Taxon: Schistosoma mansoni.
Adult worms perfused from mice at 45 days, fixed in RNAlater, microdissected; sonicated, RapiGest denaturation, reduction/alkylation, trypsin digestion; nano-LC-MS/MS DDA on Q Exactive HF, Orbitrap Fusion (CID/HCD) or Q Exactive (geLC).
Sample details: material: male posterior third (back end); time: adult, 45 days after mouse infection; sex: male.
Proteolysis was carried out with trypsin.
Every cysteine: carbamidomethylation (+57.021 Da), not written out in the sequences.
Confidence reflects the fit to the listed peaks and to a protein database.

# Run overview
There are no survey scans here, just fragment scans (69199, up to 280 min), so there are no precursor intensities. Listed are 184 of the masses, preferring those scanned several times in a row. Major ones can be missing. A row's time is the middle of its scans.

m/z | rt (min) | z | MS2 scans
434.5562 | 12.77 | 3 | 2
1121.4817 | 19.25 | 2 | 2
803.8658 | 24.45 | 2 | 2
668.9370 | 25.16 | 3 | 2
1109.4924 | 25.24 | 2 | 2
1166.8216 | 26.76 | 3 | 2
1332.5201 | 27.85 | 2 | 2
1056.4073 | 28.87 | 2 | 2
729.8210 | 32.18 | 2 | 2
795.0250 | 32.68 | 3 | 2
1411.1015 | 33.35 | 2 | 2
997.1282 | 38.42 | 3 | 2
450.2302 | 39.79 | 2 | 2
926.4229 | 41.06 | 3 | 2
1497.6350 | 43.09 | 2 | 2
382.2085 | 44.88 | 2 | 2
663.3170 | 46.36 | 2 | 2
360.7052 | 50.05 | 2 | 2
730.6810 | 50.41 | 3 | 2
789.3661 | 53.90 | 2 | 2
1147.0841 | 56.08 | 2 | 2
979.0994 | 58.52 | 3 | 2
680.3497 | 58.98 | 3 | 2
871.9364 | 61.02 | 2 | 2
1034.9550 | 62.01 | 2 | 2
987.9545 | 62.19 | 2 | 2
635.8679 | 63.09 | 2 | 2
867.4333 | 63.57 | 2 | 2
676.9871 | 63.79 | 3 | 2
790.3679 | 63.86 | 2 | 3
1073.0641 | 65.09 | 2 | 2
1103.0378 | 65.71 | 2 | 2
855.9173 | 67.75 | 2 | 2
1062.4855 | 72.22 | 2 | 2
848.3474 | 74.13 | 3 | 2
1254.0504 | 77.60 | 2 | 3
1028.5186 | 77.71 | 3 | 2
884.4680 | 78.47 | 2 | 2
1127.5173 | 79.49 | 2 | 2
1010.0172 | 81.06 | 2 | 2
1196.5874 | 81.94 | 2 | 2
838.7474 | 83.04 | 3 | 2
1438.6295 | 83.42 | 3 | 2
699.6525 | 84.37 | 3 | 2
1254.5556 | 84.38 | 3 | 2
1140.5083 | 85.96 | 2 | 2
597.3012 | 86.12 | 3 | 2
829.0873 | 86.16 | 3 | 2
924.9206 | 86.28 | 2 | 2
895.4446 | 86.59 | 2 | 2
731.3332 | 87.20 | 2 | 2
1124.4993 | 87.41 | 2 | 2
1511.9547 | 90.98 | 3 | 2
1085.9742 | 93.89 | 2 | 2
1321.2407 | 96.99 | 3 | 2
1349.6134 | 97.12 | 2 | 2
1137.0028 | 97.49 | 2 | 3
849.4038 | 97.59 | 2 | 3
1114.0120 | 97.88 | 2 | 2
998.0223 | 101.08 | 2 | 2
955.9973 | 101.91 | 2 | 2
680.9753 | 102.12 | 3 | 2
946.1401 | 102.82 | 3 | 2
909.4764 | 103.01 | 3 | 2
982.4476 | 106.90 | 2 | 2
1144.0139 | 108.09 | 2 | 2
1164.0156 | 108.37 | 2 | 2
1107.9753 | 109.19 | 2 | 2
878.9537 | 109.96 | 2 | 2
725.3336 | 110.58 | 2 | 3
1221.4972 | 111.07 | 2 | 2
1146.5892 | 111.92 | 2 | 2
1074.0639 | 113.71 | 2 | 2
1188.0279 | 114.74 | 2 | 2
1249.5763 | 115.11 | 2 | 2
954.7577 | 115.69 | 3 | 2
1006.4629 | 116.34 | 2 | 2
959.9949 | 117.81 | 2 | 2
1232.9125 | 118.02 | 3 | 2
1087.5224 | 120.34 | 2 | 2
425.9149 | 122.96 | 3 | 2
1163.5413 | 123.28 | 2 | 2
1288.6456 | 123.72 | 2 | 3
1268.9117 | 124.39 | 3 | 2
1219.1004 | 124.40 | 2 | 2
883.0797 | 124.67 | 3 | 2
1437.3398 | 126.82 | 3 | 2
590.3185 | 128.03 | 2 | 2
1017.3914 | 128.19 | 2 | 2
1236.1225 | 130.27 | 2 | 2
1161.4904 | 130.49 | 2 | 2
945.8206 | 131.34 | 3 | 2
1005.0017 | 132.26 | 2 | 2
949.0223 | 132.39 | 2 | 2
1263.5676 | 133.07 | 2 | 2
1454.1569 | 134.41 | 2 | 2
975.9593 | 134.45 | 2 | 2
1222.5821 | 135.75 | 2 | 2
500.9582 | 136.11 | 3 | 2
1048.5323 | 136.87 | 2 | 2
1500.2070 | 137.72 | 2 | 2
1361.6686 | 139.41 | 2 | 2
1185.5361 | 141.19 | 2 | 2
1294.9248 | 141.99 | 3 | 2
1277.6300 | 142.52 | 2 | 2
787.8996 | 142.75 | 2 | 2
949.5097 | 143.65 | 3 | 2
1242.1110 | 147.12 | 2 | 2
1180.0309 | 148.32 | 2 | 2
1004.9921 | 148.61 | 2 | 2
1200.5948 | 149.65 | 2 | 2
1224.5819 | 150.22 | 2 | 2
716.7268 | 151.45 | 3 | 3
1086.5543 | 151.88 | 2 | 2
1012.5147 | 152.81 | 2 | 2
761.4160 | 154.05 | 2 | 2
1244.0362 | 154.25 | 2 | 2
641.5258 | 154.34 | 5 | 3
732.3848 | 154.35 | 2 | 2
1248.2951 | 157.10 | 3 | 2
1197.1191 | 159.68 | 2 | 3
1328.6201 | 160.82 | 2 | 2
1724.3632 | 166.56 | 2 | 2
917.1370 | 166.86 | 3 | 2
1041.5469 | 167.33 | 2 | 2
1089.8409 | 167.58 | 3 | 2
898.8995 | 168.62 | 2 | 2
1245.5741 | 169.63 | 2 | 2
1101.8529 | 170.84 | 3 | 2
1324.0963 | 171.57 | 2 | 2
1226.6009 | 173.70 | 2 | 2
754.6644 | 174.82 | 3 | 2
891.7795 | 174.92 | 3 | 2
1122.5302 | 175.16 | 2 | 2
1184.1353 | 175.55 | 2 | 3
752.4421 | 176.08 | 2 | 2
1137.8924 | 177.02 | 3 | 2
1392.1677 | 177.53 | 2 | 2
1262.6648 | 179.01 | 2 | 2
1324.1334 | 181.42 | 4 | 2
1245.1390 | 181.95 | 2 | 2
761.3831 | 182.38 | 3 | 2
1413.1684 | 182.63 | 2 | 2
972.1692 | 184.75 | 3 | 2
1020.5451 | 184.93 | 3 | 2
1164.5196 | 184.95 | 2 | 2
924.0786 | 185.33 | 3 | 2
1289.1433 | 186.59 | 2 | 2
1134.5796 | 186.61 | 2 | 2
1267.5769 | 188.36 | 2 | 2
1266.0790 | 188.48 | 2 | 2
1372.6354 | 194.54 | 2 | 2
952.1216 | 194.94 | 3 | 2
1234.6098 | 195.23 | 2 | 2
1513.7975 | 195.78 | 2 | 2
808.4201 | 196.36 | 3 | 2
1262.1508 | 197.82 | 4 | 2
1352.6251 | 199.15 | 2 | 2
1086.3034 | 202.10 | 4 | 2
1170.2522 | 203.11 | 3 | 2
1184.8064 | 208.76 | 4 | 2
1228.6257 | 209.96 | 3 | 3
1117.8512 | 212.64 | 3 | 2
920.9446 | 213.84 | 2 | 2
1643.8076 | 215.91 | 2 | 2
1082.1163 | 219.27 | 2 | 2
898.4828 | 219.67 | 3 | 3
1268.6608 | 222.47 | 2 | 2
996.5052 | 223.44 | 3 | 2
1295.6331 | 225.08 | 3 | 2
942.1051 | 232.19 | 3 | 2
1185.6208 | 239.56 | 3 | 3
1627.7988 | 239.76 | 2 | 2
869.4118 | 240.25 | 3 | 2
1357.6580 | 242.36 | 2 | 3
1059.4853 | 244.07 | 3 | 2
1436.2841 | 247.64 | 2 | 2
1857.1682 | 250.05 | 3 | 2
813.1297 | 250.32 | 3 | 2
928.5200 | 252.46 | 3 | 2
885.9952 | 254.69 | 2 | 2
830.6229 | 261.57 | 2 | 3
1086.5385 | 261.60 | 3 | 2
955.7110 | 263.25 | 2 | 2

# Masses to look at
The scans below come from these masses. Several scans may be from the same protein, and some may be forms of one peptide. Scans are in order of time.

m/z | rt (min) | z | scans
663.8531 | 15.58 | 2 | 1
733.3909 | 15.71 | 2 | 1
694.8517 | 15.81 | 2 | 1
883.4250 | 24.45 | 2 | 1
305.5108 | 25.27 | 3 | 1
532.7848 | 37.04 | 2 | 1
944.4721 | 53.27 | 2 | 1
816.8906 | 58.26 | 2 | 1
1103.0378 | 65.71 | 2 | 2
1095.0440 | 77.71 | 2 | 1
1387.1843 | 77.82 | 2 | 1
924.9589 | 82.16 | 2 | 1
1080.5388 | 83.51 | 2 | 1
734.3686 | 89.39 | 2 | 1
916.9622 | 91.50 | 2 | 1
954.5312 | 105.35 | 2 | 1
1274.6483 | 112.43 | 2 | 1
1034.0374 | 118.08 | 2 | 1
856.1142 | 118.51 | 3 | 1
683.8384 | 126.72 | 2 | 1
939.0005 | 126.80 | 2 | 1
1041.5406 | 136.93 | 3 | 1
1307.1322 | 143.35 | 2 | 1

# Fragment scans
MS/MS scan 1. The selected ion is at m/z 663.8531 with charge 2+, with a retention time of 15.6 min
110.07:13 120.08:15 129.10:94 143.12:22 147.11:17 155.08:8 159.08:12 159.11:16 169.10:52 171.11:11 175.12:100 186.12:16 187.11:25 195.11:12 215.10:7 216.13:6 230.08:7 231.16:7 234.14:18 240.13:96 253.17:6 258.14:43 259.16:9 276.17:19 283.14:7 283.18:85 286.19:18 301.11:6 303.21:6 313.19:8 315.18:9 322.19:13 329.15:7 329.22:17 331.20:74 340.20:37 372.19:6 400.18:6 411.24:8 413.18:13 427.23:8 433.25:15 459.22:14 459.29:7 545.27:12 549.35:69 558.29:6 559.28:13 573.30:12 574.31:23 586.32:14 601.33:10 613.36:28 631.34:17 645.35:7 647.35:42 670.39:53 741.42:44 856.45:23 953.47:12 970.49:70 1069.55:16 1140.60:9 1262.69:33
Annotation: 147.11 y1; 234.14 y2; 331.20 y3; 459.29 y4; 613.36 y6; 670.39 y7; 741.42 y8; 856.45 y9; 970.49 y10; 1069.55 y11; 1140.60 y12; 187.11 b2; 258.14 b3; 129.10 y1-H2O; 216.13 y2-H2O; 313.19 y3-H2O; 953.47 y10-NH3; 169.10 b2-H2O; 240.13 b3-H2O; 159.11 a2; 143.12 int(AV-CO); 155.08 int(GP); 159.08 int(SA); 171.11 int(AV); 186.12 int(GK); 230.08 int(ND); 283.14 int(AGPG); 283.18 int(PGK); 301.11 int(NDA); 329.15 int(VND); 340.20 int(GPGK); 372.19 int(SAVN); 400.18 int(AVND)
Peptide: VSAVNDAGPGKPSK [very high, 99%]

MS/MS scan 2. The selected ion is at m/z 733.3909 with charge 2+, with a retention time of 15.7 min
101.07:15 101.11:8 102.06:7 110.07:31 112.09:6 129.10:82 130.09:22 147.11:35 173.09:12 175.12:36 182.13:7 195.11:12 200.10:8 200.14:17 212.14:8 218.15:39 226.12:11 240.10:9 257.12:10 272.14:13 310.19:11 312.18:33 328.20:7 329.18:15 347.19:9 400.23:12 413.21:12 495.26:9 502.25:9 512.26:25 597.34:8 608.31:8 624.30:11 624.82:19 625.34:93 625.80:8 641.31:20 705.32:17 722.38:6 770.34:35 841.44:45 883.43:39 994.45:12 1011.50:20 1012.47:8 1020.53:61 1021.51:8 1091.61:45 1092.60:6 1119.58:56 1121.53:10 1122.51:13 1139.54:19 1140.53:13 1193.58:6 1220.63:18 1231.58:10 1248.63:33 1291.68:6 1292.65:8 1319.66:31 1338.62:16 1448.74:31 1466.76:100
Annotation: 147.11 y1; 218.15 y2; 347.19 y3; 841.44 y8; 272.14 b2; 400.23 b3; 625.34 b5; 722.38 b6; 1020.53 b9; 1119.58 b10; 1248.63 b11; 624.82 b11++; 1319.66 b12; 129.10 y1-H2O; 130.09 y1-NH3; 200.14 y2-H2O; 329.18 y3-H2O; 1291.68 y12-H2O; 1292.65 y12-NH3; 608.31 b5-NH3; 502.25 b9-NH3++; 597.34 a5; 1220.63 a11; 495.26 int(PPSNV); 624.30 int(PPSNVE); 101.07 immonium Q; 101.11 immonium K; 102.06 immonium E; 112.09 immonium R-NH3
Peptide: RDKPQPPSNVEAK [very high, 99%]

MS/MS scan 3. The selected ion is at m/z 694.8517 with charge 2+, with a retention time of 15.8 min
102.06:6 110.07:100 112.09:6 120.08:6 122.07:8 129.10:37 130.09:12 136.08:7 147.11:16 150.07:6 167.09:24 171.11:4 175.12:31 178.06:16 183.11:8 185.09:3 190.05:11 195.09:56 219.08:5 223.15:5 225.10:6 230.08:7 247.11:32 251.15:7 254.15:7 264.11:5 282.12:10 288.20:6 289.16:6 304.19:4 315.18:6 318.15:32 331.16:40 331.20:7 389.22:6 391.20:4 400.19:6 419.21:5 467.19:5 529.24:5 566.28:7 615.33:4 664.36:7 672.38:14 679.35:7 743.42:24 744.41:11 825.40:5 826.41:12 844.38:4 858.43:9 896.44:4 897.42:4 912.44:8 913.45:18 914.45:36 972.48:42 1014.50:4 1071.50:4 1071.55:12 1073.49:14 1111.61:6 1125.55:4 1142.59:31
Annotation: 147.11 y1; 331.20 y3; 672.38 y7; 743.42 y8; 858.43 y9; 972.48 y10; 1071.55 y11; 1142.59 y12; 247.11 b2; 318.15 b3; 129.10 y1-H2O; 130.09 y1-NH3; 1125.55 y12-NH3; 183.11 b2-CH4SO; 254.15 b3-CH4SO; 112.09 immonium R-NH3
Peptide: VM(+15.99)AVNDAGAGRPSK [very high, 99%]

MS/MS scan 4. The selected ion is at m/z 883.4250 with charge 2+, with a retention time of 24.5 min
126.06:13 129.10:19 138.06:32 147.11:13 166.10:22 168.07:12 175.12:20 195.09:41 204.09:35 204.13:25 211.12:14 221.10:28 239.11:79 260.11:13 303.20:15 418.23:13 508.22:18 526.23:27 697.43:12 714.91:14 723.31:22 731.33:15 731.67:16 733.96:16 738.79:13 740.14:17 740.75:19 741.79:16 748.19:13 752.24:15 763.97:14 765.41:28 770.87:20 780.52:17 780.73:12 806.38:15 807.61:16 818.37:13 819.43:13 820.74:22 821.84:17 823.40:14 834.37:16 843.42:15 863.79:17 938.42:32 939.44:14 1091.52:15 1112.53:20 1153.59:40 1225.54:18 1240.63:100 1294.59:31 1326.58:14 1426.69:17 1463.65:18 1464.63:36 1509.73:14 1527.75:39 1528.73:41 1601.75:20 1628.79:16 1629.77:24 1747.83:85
Annotation: 147.11 y1; 204.13 y2; 303.20 y3; 418.23 y4; 843.42 y8; 1153.59 y11; 1240.63 y12; 1426.69 y14; 1527.75 y15; 1628.79 y16; 239.11 b2; 526.23 b5; 1463.65 b14; 129.10 y1-H2O; 1509.73 y15-H2O; 806.38 y16-NH3++; 221.10 b2-H2O; 508.22 b5-H2O; 211.12 a2
Peptide: HTTADSPGRPNVDDVGK [very high, 99%]

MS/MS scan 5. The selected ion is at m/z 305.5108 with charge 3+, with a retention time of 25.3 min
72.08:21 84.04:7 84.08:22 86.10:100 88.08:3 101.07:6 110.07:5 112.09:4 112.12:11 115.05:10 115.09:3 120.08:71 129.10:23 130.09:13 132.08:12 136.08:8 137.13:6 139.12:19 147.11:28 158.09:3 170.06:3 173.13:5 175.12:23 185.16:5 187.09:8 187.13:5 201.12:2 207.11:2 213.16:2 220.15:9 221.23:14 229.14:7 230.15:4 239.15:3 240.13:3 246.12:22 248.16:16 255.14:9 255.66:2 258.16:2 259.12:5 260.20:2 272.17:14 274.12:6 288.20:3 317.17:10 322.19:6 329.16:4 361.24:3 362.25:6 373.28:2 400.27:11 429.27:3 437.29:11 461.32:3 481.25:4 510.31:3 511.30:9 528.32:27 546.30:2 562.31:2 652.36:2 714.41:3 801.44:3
Annotation: 175.12 y1; 272.17 y2; 400.27 y3; 528.32 y4; 714.41 y5; 801.44 y6; 201.12 b2; 322.19 b5++; 158.09 y1-NH3; 255.14 y2-NH3; 510.31 y4-H2O; 511.30 y4-NH3; 173.13 a2; 84.04 immonium Q-NH3; 84.08 immonium K-NH3; 86.10 immonium L/I; 101.07 immonium Q; 112.09 immonium R-NH3
Peptide: LSWQKPR [very high, 99%]

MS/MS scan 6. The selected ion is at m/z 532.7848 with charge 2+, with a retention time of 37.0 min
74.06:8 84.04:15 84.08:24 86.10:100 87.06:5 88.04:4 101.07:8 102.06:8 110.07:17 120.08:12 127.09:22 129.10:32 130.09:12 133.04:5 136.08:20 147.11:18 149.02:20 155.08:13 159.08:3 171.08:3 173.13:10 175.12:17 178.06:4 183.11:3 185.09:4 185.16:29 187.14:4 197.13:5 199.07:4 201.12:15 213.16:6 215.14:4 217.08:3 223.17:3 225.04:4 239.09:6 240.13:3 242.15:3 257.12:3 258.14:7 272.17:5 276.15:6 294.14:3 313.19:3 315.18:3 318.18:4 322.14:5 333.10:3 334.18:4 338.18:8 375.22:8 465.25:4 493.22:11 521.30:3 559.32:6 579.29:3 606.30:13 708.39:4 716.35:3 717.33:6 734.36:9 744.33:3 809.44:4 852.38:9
Annotation: 147.11 y1; 276.15 y2; 375.22 y3; 708.39 y6; 809.44 y7; 155.08 b2; 129.10 y1-H2O; 130.09 y1-NH3; 258.14 y2-H2O; 127.09 a2; 322.14 int(TGY); 334.18 int(GYI); 74.06 immonium T; 84.04 immonium E-H2O; 84.08 immonium K-NH3; 86.10 immonium L/I; 102.06 immonium E; 136.08 immonium Y
Peptide: GPTTGYIVEK [very high, 99%]
Apparently also in the isolation window: LVGTDNFGNK (2+, m/z 532.77): 213.16 b2; 318.18 y3; 465.25 y4; 579.29 y5; 852.38 y8

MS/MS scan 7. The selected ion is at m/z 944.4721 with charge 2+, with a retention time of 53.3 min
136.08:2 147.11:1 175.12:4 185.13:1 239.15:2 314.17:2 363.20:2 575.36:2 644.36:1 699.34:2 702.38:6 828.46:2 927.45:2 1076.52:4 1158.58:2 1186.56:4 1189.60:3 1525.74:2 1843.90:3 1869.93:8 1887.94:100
Annotation: 175.12 y1; 363.20 y3; 702.38 y6; 1076.52 y10; 1189.60 y11; 699.34 b6; 1186.56 b11; 1525.74 b14; 239.15 b2-NH3; 1158.58 a11; 1887.94 precursor
Peptide: VRAENELGTSEPLETSR [high, 90%]

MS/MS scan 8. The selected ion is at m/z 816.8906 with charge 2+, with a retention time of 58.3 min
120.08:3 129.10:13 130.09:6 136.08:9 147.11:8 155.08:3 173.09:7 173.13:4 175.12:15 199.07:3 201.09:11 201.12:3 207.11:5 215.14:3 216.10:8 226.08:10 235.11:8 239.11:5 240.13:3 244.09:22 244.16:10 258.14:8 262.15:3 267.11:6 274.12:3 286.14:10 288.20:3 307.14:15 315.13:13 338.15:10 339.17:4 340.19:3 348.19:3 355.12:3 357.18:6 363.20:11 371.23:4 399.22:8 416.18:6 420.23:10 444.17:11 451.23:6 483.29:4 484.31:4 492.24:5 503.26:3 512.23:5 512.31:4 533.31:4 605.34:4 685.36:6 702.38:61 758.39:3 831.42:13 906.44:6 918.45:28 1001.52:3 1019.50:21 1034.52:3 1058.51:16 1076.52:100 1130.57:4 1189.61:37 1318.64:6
Against scan 7, the neutral mass is about 255.16 Da lighter. The peaks in common include scan 7's y1, y3, y6, y10 and y11. Shifted by that mass: that scan's b6 to 444.17 (b4 here).
Annotation: 175.12 y1; 262.15 y2; 363.20 y3; 492.24 y4; 702.38 y6; 831.42 y7; 918.45 y8; 1019.50 y9; 1076.52 y10; 1189.61 y11; 1318.64 y12; 201.09 b2; 315.13 b3; 444.17 b4; 685.36 y6-NH3; 1058.51 y10-H2O; 173.09 a2; 416.18 a4; 216.10 int(EN-CO); 226.08 int(EN-H2O); 244.09 int(EN); 339.17 int(NEL-H2O); 340.19 int(EPL); 357.18 int(NEL)
Peptide: AENELGTSEPLETSR [very high, 99%]

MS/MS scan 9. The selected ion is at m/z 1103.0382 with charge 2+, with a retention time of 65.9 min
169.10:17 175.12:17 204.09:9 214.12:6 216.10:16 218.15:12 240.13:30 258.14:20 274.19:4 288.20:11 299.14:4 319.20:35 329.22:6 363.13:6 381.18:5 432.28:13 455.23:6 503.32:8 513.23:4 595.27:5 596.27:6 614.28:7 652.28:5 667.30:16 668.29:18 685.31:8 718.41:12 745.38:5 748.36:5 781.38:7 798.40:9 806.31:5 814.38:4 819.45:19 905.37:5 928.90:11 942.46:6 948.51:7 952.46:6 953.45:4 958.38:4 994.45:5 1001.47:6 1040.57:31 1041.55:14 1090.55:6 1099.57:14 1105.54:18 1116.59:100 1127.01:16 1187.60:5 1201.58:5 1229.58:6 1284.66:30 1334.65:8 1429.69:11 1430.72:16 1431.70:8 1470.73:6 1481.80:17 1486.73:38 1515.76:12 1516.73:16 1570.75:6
Annotation: 218.15 y2; 319.20 y3; 432.28 y4; 503.32 y5; 718.41 y7; 819.45 y8; 1116.59 y11; 1486.73 y15; 258.14 b3; 1099.57 y11-NH3; 1001.47 y20-NH3++; 169.10 b2-H2O; 240.13 b3-H2O; 214.12 int(VN); 216.10 int(NT); 363.13 int(NTM(+15.99)); 513.23 int(PAETN); 614.28 int(PAETNT)
Peptide: VSAVNTM(+15.99)GPSEPAETNTAITAK [very high, 99%]

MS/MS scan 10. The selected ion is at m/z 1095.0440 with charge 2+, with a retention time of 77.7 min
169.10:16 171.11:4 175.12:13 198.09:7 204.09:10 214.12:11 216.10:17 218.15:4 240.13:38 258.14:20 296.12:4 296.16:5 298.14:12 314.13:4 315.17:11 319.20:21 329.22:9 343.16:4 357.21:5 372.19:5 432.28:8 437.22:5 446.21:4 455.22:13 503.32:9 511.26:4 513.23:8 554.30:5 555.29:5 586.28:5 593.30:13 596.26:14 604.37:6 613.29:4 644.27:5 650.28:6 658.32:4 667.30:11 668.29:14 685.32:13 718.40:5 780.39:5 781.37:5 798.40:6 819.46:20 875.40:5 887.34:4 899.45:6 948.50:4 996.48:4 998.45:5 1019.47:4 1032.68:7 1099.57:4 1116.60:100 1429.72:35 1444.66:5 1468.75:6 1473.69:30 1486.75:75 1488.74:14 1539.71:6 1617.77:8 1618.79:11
Compared with scan 9, this peptide measures about 15.99 Da lighter. Shared peaks include that scan's y2, y3, y4, y5, y7, y8, y11 and y15.
Annotation: 218.15 y2; 319.20 y3; 432.28 y4; 503.32 y5; 604.37 y6; 718.40 y7; 819.46 y8; 948.50 y9; 1116.60 y11; 1429.72 y14; 1486.75 y15; 1617.77 y16; 258.14 b3; 357.21 b4; 1099.57 y11-NH3; 658.32 y13-NH3++; 1468.75 y15-H2O; 169.10 b2-H2O; 240.13 b3-H2O; 554.30 b6-H2O; 329.22 a4; 171.11 int(AV); 198.09 int(NT-H2O); 214.12 int(VN); 216.10 int(NT); 296.12 int(PSE-H2O); 298.14 int(EPA); 314.13 int(PSE); 315.17 int(VNT); 372.19 int(SAVN); 446.21 int(VNTM); 513.23 int(PAETN); 1618.79 y16 M+1
Peptide: VSAVNTMGPSEPAETNTAITAK [very high, 99%]

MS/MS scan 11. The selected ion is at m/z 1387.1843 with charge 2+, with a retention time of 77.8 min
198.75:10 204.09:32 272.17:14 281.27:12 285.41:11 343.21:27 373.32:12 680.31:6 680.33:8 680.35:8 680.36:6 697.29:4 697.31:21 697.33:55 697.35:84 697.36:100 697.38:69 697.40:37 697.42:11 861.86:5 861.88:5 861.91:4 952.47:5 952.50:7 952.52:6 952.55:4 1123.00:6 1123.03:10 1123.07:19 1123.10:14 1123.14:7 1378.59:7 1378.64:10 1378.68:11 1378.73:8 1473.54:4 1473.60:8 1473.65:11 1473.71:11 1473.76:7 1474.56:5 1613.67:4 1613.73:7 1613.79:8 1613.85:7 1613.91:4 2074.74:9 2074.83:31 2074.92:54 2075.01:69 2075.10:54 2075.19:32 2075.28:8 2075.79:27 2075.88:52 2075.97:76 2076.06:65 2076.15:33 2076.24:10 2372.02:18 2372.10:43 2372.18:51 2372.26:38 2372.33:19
Annotation: 272.17 y2; 343.21 y3; 697.36 y6; 2372.18 y23; 2075.01 b21; 680.33 y6-NH3
Peptide: AVNDEGPGEPTRPTAPVTAVDQPEAPR selected as M+2 [low, 60%]

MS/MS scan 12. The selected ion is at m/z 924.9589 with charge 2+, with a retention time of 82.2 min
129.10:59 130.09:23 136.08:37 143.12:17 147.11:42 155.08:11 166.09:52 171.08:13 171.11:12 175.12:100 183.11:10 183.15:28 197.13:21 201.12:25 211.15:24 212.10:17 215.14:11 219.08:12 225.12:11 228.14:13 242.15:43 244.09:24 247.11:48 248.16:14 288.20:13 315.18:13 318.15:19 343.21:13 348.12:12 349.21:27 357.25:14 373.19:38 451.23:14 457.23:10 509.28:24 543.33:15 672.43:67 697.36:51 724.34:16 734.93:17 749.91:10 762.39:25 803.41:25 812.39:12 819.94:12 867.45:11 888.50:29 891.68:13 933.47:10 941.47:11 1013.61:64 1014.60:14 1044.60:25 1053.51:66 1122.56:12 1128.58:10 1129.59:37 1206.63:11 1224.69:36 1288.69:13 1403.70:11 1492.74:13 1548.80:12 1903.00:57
Annotation: 147.11 y1; 248.16 y2; 349.21 y3; 672.43 y6; 888.50 y8; 1044.60 y10; 1288.69 y12; 247.11 b2; 318.15 b3; 129.10 y1-H2O; 130.09 y1-NH3; 1224.69 y12-CH4SO; 183.11 b2-CH4SO
Peptide: VM(+15.99)AENPM(+15.99)GVSEPLLTTK [very high, 99%]

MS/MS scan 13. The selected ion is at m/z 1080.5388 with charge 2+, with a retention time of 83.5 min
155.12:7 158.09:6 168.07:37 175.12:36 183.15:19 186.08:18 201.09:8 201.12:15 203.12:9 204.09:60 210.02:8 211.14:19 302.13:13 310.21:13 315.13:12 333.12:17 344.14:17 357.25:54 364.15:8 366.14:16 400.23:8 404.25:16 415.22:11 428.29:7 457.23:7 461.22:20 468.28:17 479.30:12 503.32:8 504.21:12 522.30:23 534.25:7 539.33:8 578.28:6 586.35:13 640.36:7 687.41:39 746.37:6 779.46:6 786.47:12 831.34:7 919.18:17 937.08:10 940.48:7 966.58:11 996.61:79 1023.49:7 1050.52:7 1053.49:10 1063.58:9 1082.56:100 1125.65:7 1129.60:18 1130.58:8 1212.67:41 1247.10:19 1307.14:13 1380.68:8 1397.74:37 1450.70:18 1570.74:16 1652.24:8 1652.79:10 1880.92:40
Annotation: 357.25 y3; 586.35 y5; 687.41 y6; 786.47 y7; 996.61 y9; 1125.65 y10; 1212.67 y11; 1397.74 y13; 468.28 y4-NH3; 203.12 a2; 310.21 int(PLV); 315.13 int(AEN); 333.12 int(NAM(+15.99)); 640.36 int(PLVTTQ)
Peptide: VMAENAM(+15.99)GQSEPLVTTQPIK [high, 85%]

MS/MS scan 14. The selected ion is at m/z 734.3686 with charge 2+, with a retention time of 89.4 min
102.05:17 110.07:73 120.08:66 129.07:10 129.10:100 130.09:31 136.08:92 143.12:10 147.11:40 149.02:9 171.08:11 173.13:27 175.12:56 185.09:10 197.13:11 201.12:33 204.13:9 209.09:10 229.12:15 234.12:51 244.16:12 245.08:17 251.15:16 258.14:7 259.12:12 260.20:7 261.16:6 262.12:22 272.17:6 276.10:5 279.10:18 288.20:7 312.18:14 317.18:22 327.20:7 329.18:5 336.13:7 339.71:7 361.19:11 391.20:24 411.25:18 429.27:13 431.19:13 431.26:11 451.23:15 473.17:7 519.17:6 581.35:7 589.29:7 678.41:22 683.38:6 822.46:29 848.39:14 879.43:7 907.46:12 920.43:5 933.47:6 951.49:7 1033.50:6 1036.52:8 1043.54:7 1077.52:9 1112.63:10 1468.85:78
Annotation: 147.11 y1; 391.20 y3; 879.43 y7; 262.12 b2; 361.19 b3; 589.29 b5; 1077.52 b9; 129.10 y1-H2O; 130.09 y1-NH3; 327.20 y3-CH4SO; 234.12 a2; 120.08 immonium F
Peptide: NFVDLSWSKPM(+15.99)K [high, 90%]

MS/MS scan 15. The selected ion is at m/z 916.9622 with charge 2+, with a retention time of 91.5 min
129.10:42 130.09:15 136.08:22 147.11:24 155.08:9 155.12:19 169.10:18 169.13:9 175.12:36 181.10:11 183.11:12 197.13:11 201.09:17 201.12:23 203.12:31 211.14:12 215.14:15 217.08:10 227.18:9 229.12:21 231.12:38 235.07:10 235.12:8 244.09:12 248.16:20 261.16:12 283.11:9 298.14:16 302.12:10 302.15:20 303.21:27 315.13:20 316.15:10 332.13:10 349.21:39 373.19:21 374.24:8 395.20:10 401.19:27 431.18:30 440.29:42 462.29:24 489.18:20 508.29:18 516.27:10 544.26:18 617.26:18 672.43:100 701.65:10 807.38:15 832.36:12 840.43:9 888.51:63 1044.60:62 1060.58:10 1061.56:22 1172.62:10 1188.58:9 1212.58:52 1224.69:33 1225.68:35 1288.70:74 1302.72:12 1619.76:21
Against scan 12, this peptide measures about 15.99 Da lighter. Recurring here: scan 12's y1, y2, y3, y6, y8, y10 and y12. Shifted by that mass: that scan's b2 to 231.12, b3 to 302.15.
Annotation: 147.11 y1; 248.16 y2; 349.21 y3; 462.29 y4; 672.43 y6; 888.51 y8; 1044.60 y10; 1288.70 y12; 231.12 b2; 302.15 b3; 129.10 y1-H2O; 130.09 y1-NH3; 1224.69 y12-CH4SO; 203.12 a2; 298.14 int(VSE-H2O); 302.12 int(PM(+15.99)G); 315.13 int(AEN); 316.15 int(VSE); 332.13 int(MAE); 401.19 int(PM(+15.99)GV); 617.26 int(PM(+15.99)GVSE)
Peptide: VMAENPM(+15.99)GVSEPLLTTK [very high, 99%]

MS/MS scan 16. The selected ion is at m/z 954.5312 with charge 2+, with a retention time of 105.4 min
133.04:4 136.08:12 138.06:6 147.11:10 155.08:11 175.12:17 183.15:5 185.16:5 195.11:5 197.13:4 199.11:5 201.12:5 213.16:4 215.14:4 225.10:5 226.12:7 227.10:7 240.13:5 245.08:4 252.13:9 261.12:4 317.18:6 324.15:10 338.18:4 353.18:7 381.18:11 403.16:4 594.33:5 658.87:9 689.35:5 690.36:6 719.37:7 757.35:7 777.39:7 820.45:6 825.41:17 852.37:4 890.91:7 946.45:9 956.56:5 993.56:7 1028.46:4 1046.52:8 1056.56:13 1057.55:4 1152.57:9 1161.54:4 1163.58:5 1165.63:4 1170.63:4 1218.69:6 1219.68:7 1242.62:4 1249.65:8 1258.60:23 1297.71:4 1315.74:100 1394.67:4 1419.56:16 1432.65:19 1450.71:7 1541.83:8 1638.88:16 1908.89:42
Annotation: 147.11 y1; 1218.69 y11; 1315.74 y12; 1541.83 y14; 1638.88 y15; 213.16 b2; 1165.63 b12-NH3; 185.16 a2; 252.13 int(GPP); 324.15 int(PPE); 338.18 int(ISH); 381.18 int(GPPE)
Peptide: IVGPPEPPQGPLEISHIK [high, 90%]

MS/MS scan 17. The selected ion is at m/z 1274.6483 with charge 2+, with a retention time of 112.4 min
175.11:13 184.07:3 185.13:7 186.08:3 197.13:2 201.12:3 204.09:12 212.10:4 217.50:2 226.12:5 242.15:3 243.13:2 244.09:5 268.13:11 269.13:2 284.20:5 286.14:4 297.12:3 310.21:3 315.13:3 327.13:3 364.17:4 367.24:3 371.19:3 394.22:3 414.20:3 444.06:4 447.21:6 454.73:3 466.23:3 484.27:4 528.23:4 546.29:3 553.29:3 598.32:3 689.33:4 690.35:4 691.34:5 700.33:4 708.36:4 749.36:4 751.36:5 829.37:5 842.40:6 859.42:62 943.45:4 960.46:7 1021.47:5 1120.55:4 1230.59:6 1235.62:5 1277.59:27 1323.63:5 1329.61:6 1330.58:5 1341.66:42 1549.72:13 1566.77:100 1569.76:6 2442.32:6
Annotation: 447.21 y4; 546.29 y5; 859.42 y8; 960.46 y9; 1341.66 y13; 1566.77 y16; 185.13 b2; 284.20 b3; 484.27 b5; 598.32 b6; 842.40 y8-NH3; 943.45 y9-NH3; 1323.63 y13-H2O; 1230.59 y25-NH3++; 197.13 int(VP); 201.12 int(TV); 212.10 int(NP); 226.12 int(PGA); 244.09 int(EN); 268.13 int(PST-H2O); 269.13 int(PGN); 286.14 int(PST); 297.12 int(AEN-H2O); 315.13 int(AEN); 414.20 int(VAEN); 528.23 int(PTDVD)
Peptide: AIVAENPSTVPGAPGNLTPTDVDANK [high, 90%]

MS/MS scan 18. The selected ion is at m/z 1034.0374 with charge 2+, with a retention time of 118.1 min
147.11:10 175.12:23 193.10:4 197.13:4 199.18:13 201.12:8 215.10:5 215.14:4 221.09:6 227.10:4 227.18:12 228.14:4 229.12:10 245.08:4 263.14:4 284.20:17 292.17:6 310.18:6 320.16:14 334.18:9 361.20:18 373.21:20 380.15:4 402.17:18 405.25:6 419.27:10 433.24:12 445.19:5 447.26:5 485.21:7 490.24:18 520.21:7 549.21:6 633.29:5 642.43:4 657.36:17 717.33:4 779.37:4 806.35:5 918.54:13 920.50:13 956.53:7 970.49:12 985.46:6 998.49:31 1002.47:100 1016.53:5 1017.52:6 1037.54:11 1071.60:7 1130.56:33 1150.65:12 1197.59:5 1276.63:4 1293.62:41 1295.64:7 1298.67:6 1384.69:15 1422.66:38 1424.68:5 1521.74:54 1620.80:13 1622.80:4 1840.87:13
Annotation: 175.12 y1; 361.20 y2; 490.24 y3; 806.35 y6; 1002.47 y8; 1130.56 y9; 1293.62 y10; 1422.66 y11; 1521.74 y12; 1620.80 y13; 227.18 b2; 284.20 b3; 447.26 b4; 199.18 a2; 193.10 int(GY-CO); 197.13 int(PV); 201.12 int(VE-CO); 221.09 int(GY); 229.12 int(VE); 245.08 int(DE); 263.14 int(YV); 292.17 int(YK); 320.16 int(GYV); 334.18 int(IGY); 433.24 int(IGYV)
Peptide: IIGYVVEYKPVNSDEWR [high, 90%]

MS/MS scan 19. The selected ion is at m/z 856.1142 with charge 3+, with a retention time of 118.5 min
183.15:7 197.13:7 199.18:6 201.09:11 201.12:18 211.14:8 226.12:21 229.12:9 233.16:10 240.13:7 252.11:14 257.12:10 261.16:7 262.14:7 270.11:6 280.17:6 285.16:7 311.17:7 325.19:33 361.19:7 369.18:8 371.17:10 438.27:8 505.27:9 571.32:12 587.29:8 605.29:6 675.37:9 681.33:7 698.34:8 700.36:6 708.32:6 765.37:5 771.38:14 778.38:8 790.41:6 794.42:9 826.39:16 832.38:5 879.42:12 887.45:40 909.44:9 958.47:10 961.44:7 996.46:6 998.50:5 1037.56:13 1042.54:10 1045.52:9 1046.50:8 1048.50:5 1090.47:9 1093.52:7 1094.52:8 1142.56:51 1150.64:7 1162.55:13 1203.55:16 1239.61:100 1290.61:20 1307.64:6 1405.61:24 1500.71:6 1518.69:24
Annotation: 262.14 y2; 675.37 y6; 790.41 y7; 887.45 y8; 958.47 y9; 1045.52 y10; 1142.56 y11; 1239.61 y12; 1037.56 b20-H2O++; 325.19 int(PQV); 438.27 int(LPQV)
Peptide: ATLPQVIKDPTYPPSAPDSINVDK [high, 90%]

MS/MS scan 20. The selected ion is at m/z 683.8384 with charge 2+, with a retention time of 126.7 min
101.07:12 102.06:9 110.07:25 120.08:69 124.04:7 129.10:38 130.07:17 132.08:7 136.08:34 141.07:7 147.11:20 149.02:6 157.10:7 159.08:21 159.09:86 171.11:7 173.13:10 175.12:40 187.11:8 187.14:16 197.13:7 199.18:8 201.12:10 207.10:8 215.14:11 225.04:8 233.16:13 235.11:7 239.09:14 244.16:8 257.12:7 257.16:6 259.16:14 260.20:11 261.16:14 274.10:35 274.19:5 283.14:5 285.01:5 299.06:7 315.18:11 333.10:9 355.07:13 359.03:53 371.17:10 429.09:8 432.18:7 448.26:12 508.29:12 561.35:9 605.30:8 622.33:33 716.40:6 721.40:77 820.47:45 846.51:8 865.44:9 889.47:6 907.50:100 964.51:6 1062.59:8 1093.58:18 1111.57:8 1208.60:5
Annotation: 175.12 y1; 274.19 y2; 508.29 y4; 622.33 y5; 721.40 y6; 820.47 y7; 907.50 y8; 1093.58 y9; 1208.60 y10; 159.08 b2; 274.10 b3; 257.16 y2-NH3; 605.30 y5-NH3; 889.47 y8-H2O; 141.07 b2-H2O; 187.11 int(SV); 235.11 int(SF); 120.08 immonium F; 159.09 immonium W
Peptide: TGDWSVVNSFVR [very high, 99%]

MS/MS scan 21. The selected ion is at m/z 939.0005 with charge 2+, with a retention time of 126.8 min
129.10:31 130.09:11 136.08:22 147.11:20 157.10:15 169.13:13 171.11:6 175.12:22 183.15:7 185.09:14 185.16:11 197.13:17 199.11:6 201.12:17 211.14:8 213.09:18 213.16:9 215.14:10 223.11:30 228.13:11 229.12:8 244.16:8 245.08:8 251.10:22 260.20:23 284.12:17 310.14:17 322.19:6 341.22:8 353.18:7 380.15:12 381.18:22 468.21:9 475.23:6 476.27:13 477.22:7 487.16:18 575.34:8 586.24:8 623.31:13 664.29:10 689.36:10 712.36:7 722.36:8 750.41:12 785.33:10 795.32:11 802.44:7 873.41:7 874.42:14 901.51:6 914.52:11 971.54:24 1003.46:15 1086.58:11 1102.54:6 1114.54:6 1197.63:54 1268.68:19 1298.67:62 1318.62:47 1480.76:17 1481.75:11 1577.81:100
Annotation: 147.11 y1; 260.20 y2; 476.27 y4; 575.34 y5; 914.52 y8; 971.54 y9; 1197.63 y11; 1268.68 y12; 1480.76 y14; 1577.81 y15; 213.16 b2; 129.10 y1-H2O; 130.09 y1-NH3; 185.16 a2; 284.12 int(PDA); 310.14 int(PPD); 381.18 int(PPDA)
Peptide: VLSPPDAPEGPLEVTDIK [very high, 99%]

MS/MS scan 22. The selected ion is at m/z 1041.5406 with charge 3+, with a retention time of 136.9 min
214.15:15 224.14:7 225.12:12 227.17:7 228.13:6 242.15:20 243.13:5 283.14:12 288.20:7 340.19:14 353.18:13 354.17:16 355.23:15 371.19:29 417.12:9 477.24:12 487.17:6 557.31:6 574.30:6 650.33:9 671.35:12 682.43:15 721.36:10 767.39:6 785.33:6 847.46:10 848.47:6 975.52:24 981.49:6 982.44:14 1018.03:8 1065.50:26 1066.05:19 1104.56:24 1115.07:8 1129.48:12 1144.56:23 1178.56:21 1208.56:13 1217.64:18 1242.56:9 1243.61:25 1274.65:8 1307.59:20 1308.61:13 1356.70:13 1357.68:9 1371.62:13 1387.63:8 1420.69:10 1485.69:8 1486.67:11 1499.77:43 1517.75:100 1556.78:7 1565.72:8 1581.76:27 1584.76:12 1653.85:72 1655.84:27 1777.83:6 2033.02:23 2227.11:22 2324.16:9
Annotation: 288.20 y2; 847.46 y9; 975.52 y10; 1104.56 y11; 1217.64 y12; 1499.77 y16; 1556.78 y17; 1653.85 y18; 2033.02 y22; 2227.11 y24; 2324.16 y25; 227.17 b2; 355.23 b3; 242.15 int(GAL); 283.14 int(PAN); 353.18 int(LEQ-H2O); 371.19 int(LEQ); 477.24 int(PPPAN); 557.31 int(PPPPPA); 574.30 int(PPPPAN)
Peptide: LIQISDEPPPPPANPGPGGALEQSSGGTAVLR [high, 90%]

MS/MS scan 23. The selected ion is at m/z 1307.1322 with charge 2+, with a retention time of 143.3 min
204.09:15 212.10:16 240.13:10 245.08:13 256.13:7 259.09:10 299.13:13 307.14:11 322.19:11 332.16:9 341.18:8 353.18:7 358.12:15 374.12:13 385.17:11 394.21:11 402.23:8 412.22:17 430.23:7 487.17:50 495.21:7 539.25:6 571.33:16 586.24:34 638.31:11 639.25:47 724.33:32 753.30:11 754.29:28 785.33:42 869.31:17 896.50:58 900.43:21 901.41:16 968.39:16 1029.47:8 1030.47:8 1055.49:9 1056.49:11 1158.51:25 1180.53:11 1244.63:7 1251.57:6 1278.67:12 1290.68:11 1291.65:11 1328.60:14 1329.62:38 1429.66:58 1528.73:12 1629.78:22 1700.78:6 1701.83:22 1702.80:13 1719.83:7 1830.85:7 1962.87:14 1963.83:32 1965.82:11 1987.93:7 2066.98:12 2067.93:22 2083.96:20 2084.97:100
Annotation: 322.19 y2; 900.43 y7; 1029.47 y8; 1158.51 y9; 1328.60 y11; 1429.66 y12; 1528.73 y13; 1629.78 y14; 1987.93 y18; 2084.97 y19; 430.23 b5; 2066.98 y19-H2O; 2067.93 y19-NH3; 212.10 b3-H2O; 299.13 b4-H2O; 412.22 b5-H2O; 402.23 a5; 256.13 int(PGT); 385.17 int(PGTE); 1030.47 y8 M+1
Peptide: ATGSLVPGTEATVTGIEEGQTYEFR [high, 90%]

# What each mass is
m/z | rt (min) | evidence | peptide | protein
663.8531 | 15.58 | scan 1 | VSAVNDAGPGKPSK | non-specific serine/threonine protein kinase (A0A5K4ELN3)
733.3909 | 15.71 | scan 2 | RDKPQPPSNVEAK | non-specific serine/threonine protein kinase (A0A5K4ELN3)
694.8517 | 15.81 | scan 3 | VM(+15.99)AVNDAGAGRPSK | non-specific serine/threonine protein kinase (A0A5K4ELN3)
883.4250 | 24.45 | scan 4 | HTTADSPGRPNVDDVGK | non-specific serine/threonine protein kinase (A0A5K4ELN3)
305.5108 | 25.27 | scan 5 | LSWQKPR | non-specific serine/threonine protein kinase (A0A5K4ELN3)
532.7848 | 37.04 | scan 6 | GPTTGYIVEK | non-specific serine/threonine protein kinase (A0A5K4ELN3)
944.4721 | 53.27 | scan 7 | VRAENELGTSEPLETSR | non-specific serine/threonine protein kinase (A0A5K4ELN3)
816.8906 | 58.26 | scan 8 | AENELGTSEPLETSR | non-specific serine/threonine protein kinase (A0A5K4ELN3)
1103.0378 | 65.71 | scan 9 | VSAVNTM(+15.99)GPSEPAETNTAITAK | non-specific serine/threonine protein kinase (A0A5K4ELN3)
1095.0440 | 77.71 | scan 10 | VSAVNTMGPSEPAETNTAITAK | non-specific serine/threonine protein kinase (A0A5K4ELN3)
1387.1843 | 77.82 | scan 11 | AVNDEGPGEPTRPTAPVTAVDQPEAPR selected as M+2 (uncertain) | non-specific serine/threonine protein kinase (A0A5K4ELN3), if the peptide is right
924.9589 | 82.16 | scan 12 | VM(+15.99)AENPM(+15.99)GVSEPLLTTK | non-specific serine/threonine protein kinase (A0A5K4ELN3)
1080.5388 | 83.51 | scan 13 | VMAENAM(+15.99)GQSEPLVTTQPIK | non-specific serine/threonine protein kinase (A0A5K4ELN3)
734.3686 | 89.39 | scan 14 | NFVDLSWSKPM(+15.99)K | non-specific serine/threonine protein kinase (A0A5K4ELN3)
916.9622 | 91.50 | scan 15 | VMAENPM(+15.99)GVSEPLLTTK | non-specific serine/threonine protein kinase (A0A5K4ELN3)
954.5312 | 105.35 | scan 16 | IVGPPEPPQGPLEISHIK | non-specific serine/threonine protein kinase (A0A5K4ELN3)
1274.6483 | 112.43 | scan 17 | AIVAENPSTVPGAPGNLTPTDVDANK | non-specific serine/threonine protein kinase (A0A5K4ELN3)
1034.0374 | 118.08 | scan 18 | IIGYVVEYKPVNSDEWR | non-specific serine/threonine protein kinase (A0A5K4ELN3)
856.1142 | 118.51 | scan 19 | ATLPQVIKDPTYPPSAPDSINVDK | non-specific serine/threonine protein kinase (A0A5K4ELN3)
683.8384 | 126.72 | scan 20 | TGDWSVVNSFVR | non-specific serine/threonine protein kinase (A0A5K4ELN3)
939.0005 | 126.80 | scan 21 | VLSPPDAPEGPLEVTDIK | non-specific serine/threonine protein kinase (A0A5K4ELN3)
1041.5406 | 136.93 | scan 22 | LIQISDEPPPPPANPGPGGALEQSSGGTAVLR | non-specific serine/threonine protein kinase (A0A5K4ELN3)
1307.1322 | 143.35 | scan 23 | ATGSLVPGTEATVTGIEEGQTYEFR | non-specific serine/threonine protein kinase (A0A5K4ELN3)

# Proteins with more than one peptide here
- Scans 1, 2, 3, 4, 5, 6, 7, 8, 9, 10, 12, 13, 14, 15, 16, 17, 18, 19, 20, 21, 22 and 23: 20 peptides of non-specific serine/threonine protein kinase (A0A5K4ELN3). These scans cover residues 1796-1834, 2004-2035, 2144-2160, 2197-2206, 2360-2377, 2408-2419, 2455-2480, 2496-2512, 2580-2591, 2666-2678, 2742-2763, 2842-2879, 2887-2893, 3165-3184, 3381-3398, 3459-3475 and 3582-3598 of its 6393 residues. Scan 11 may belong here too.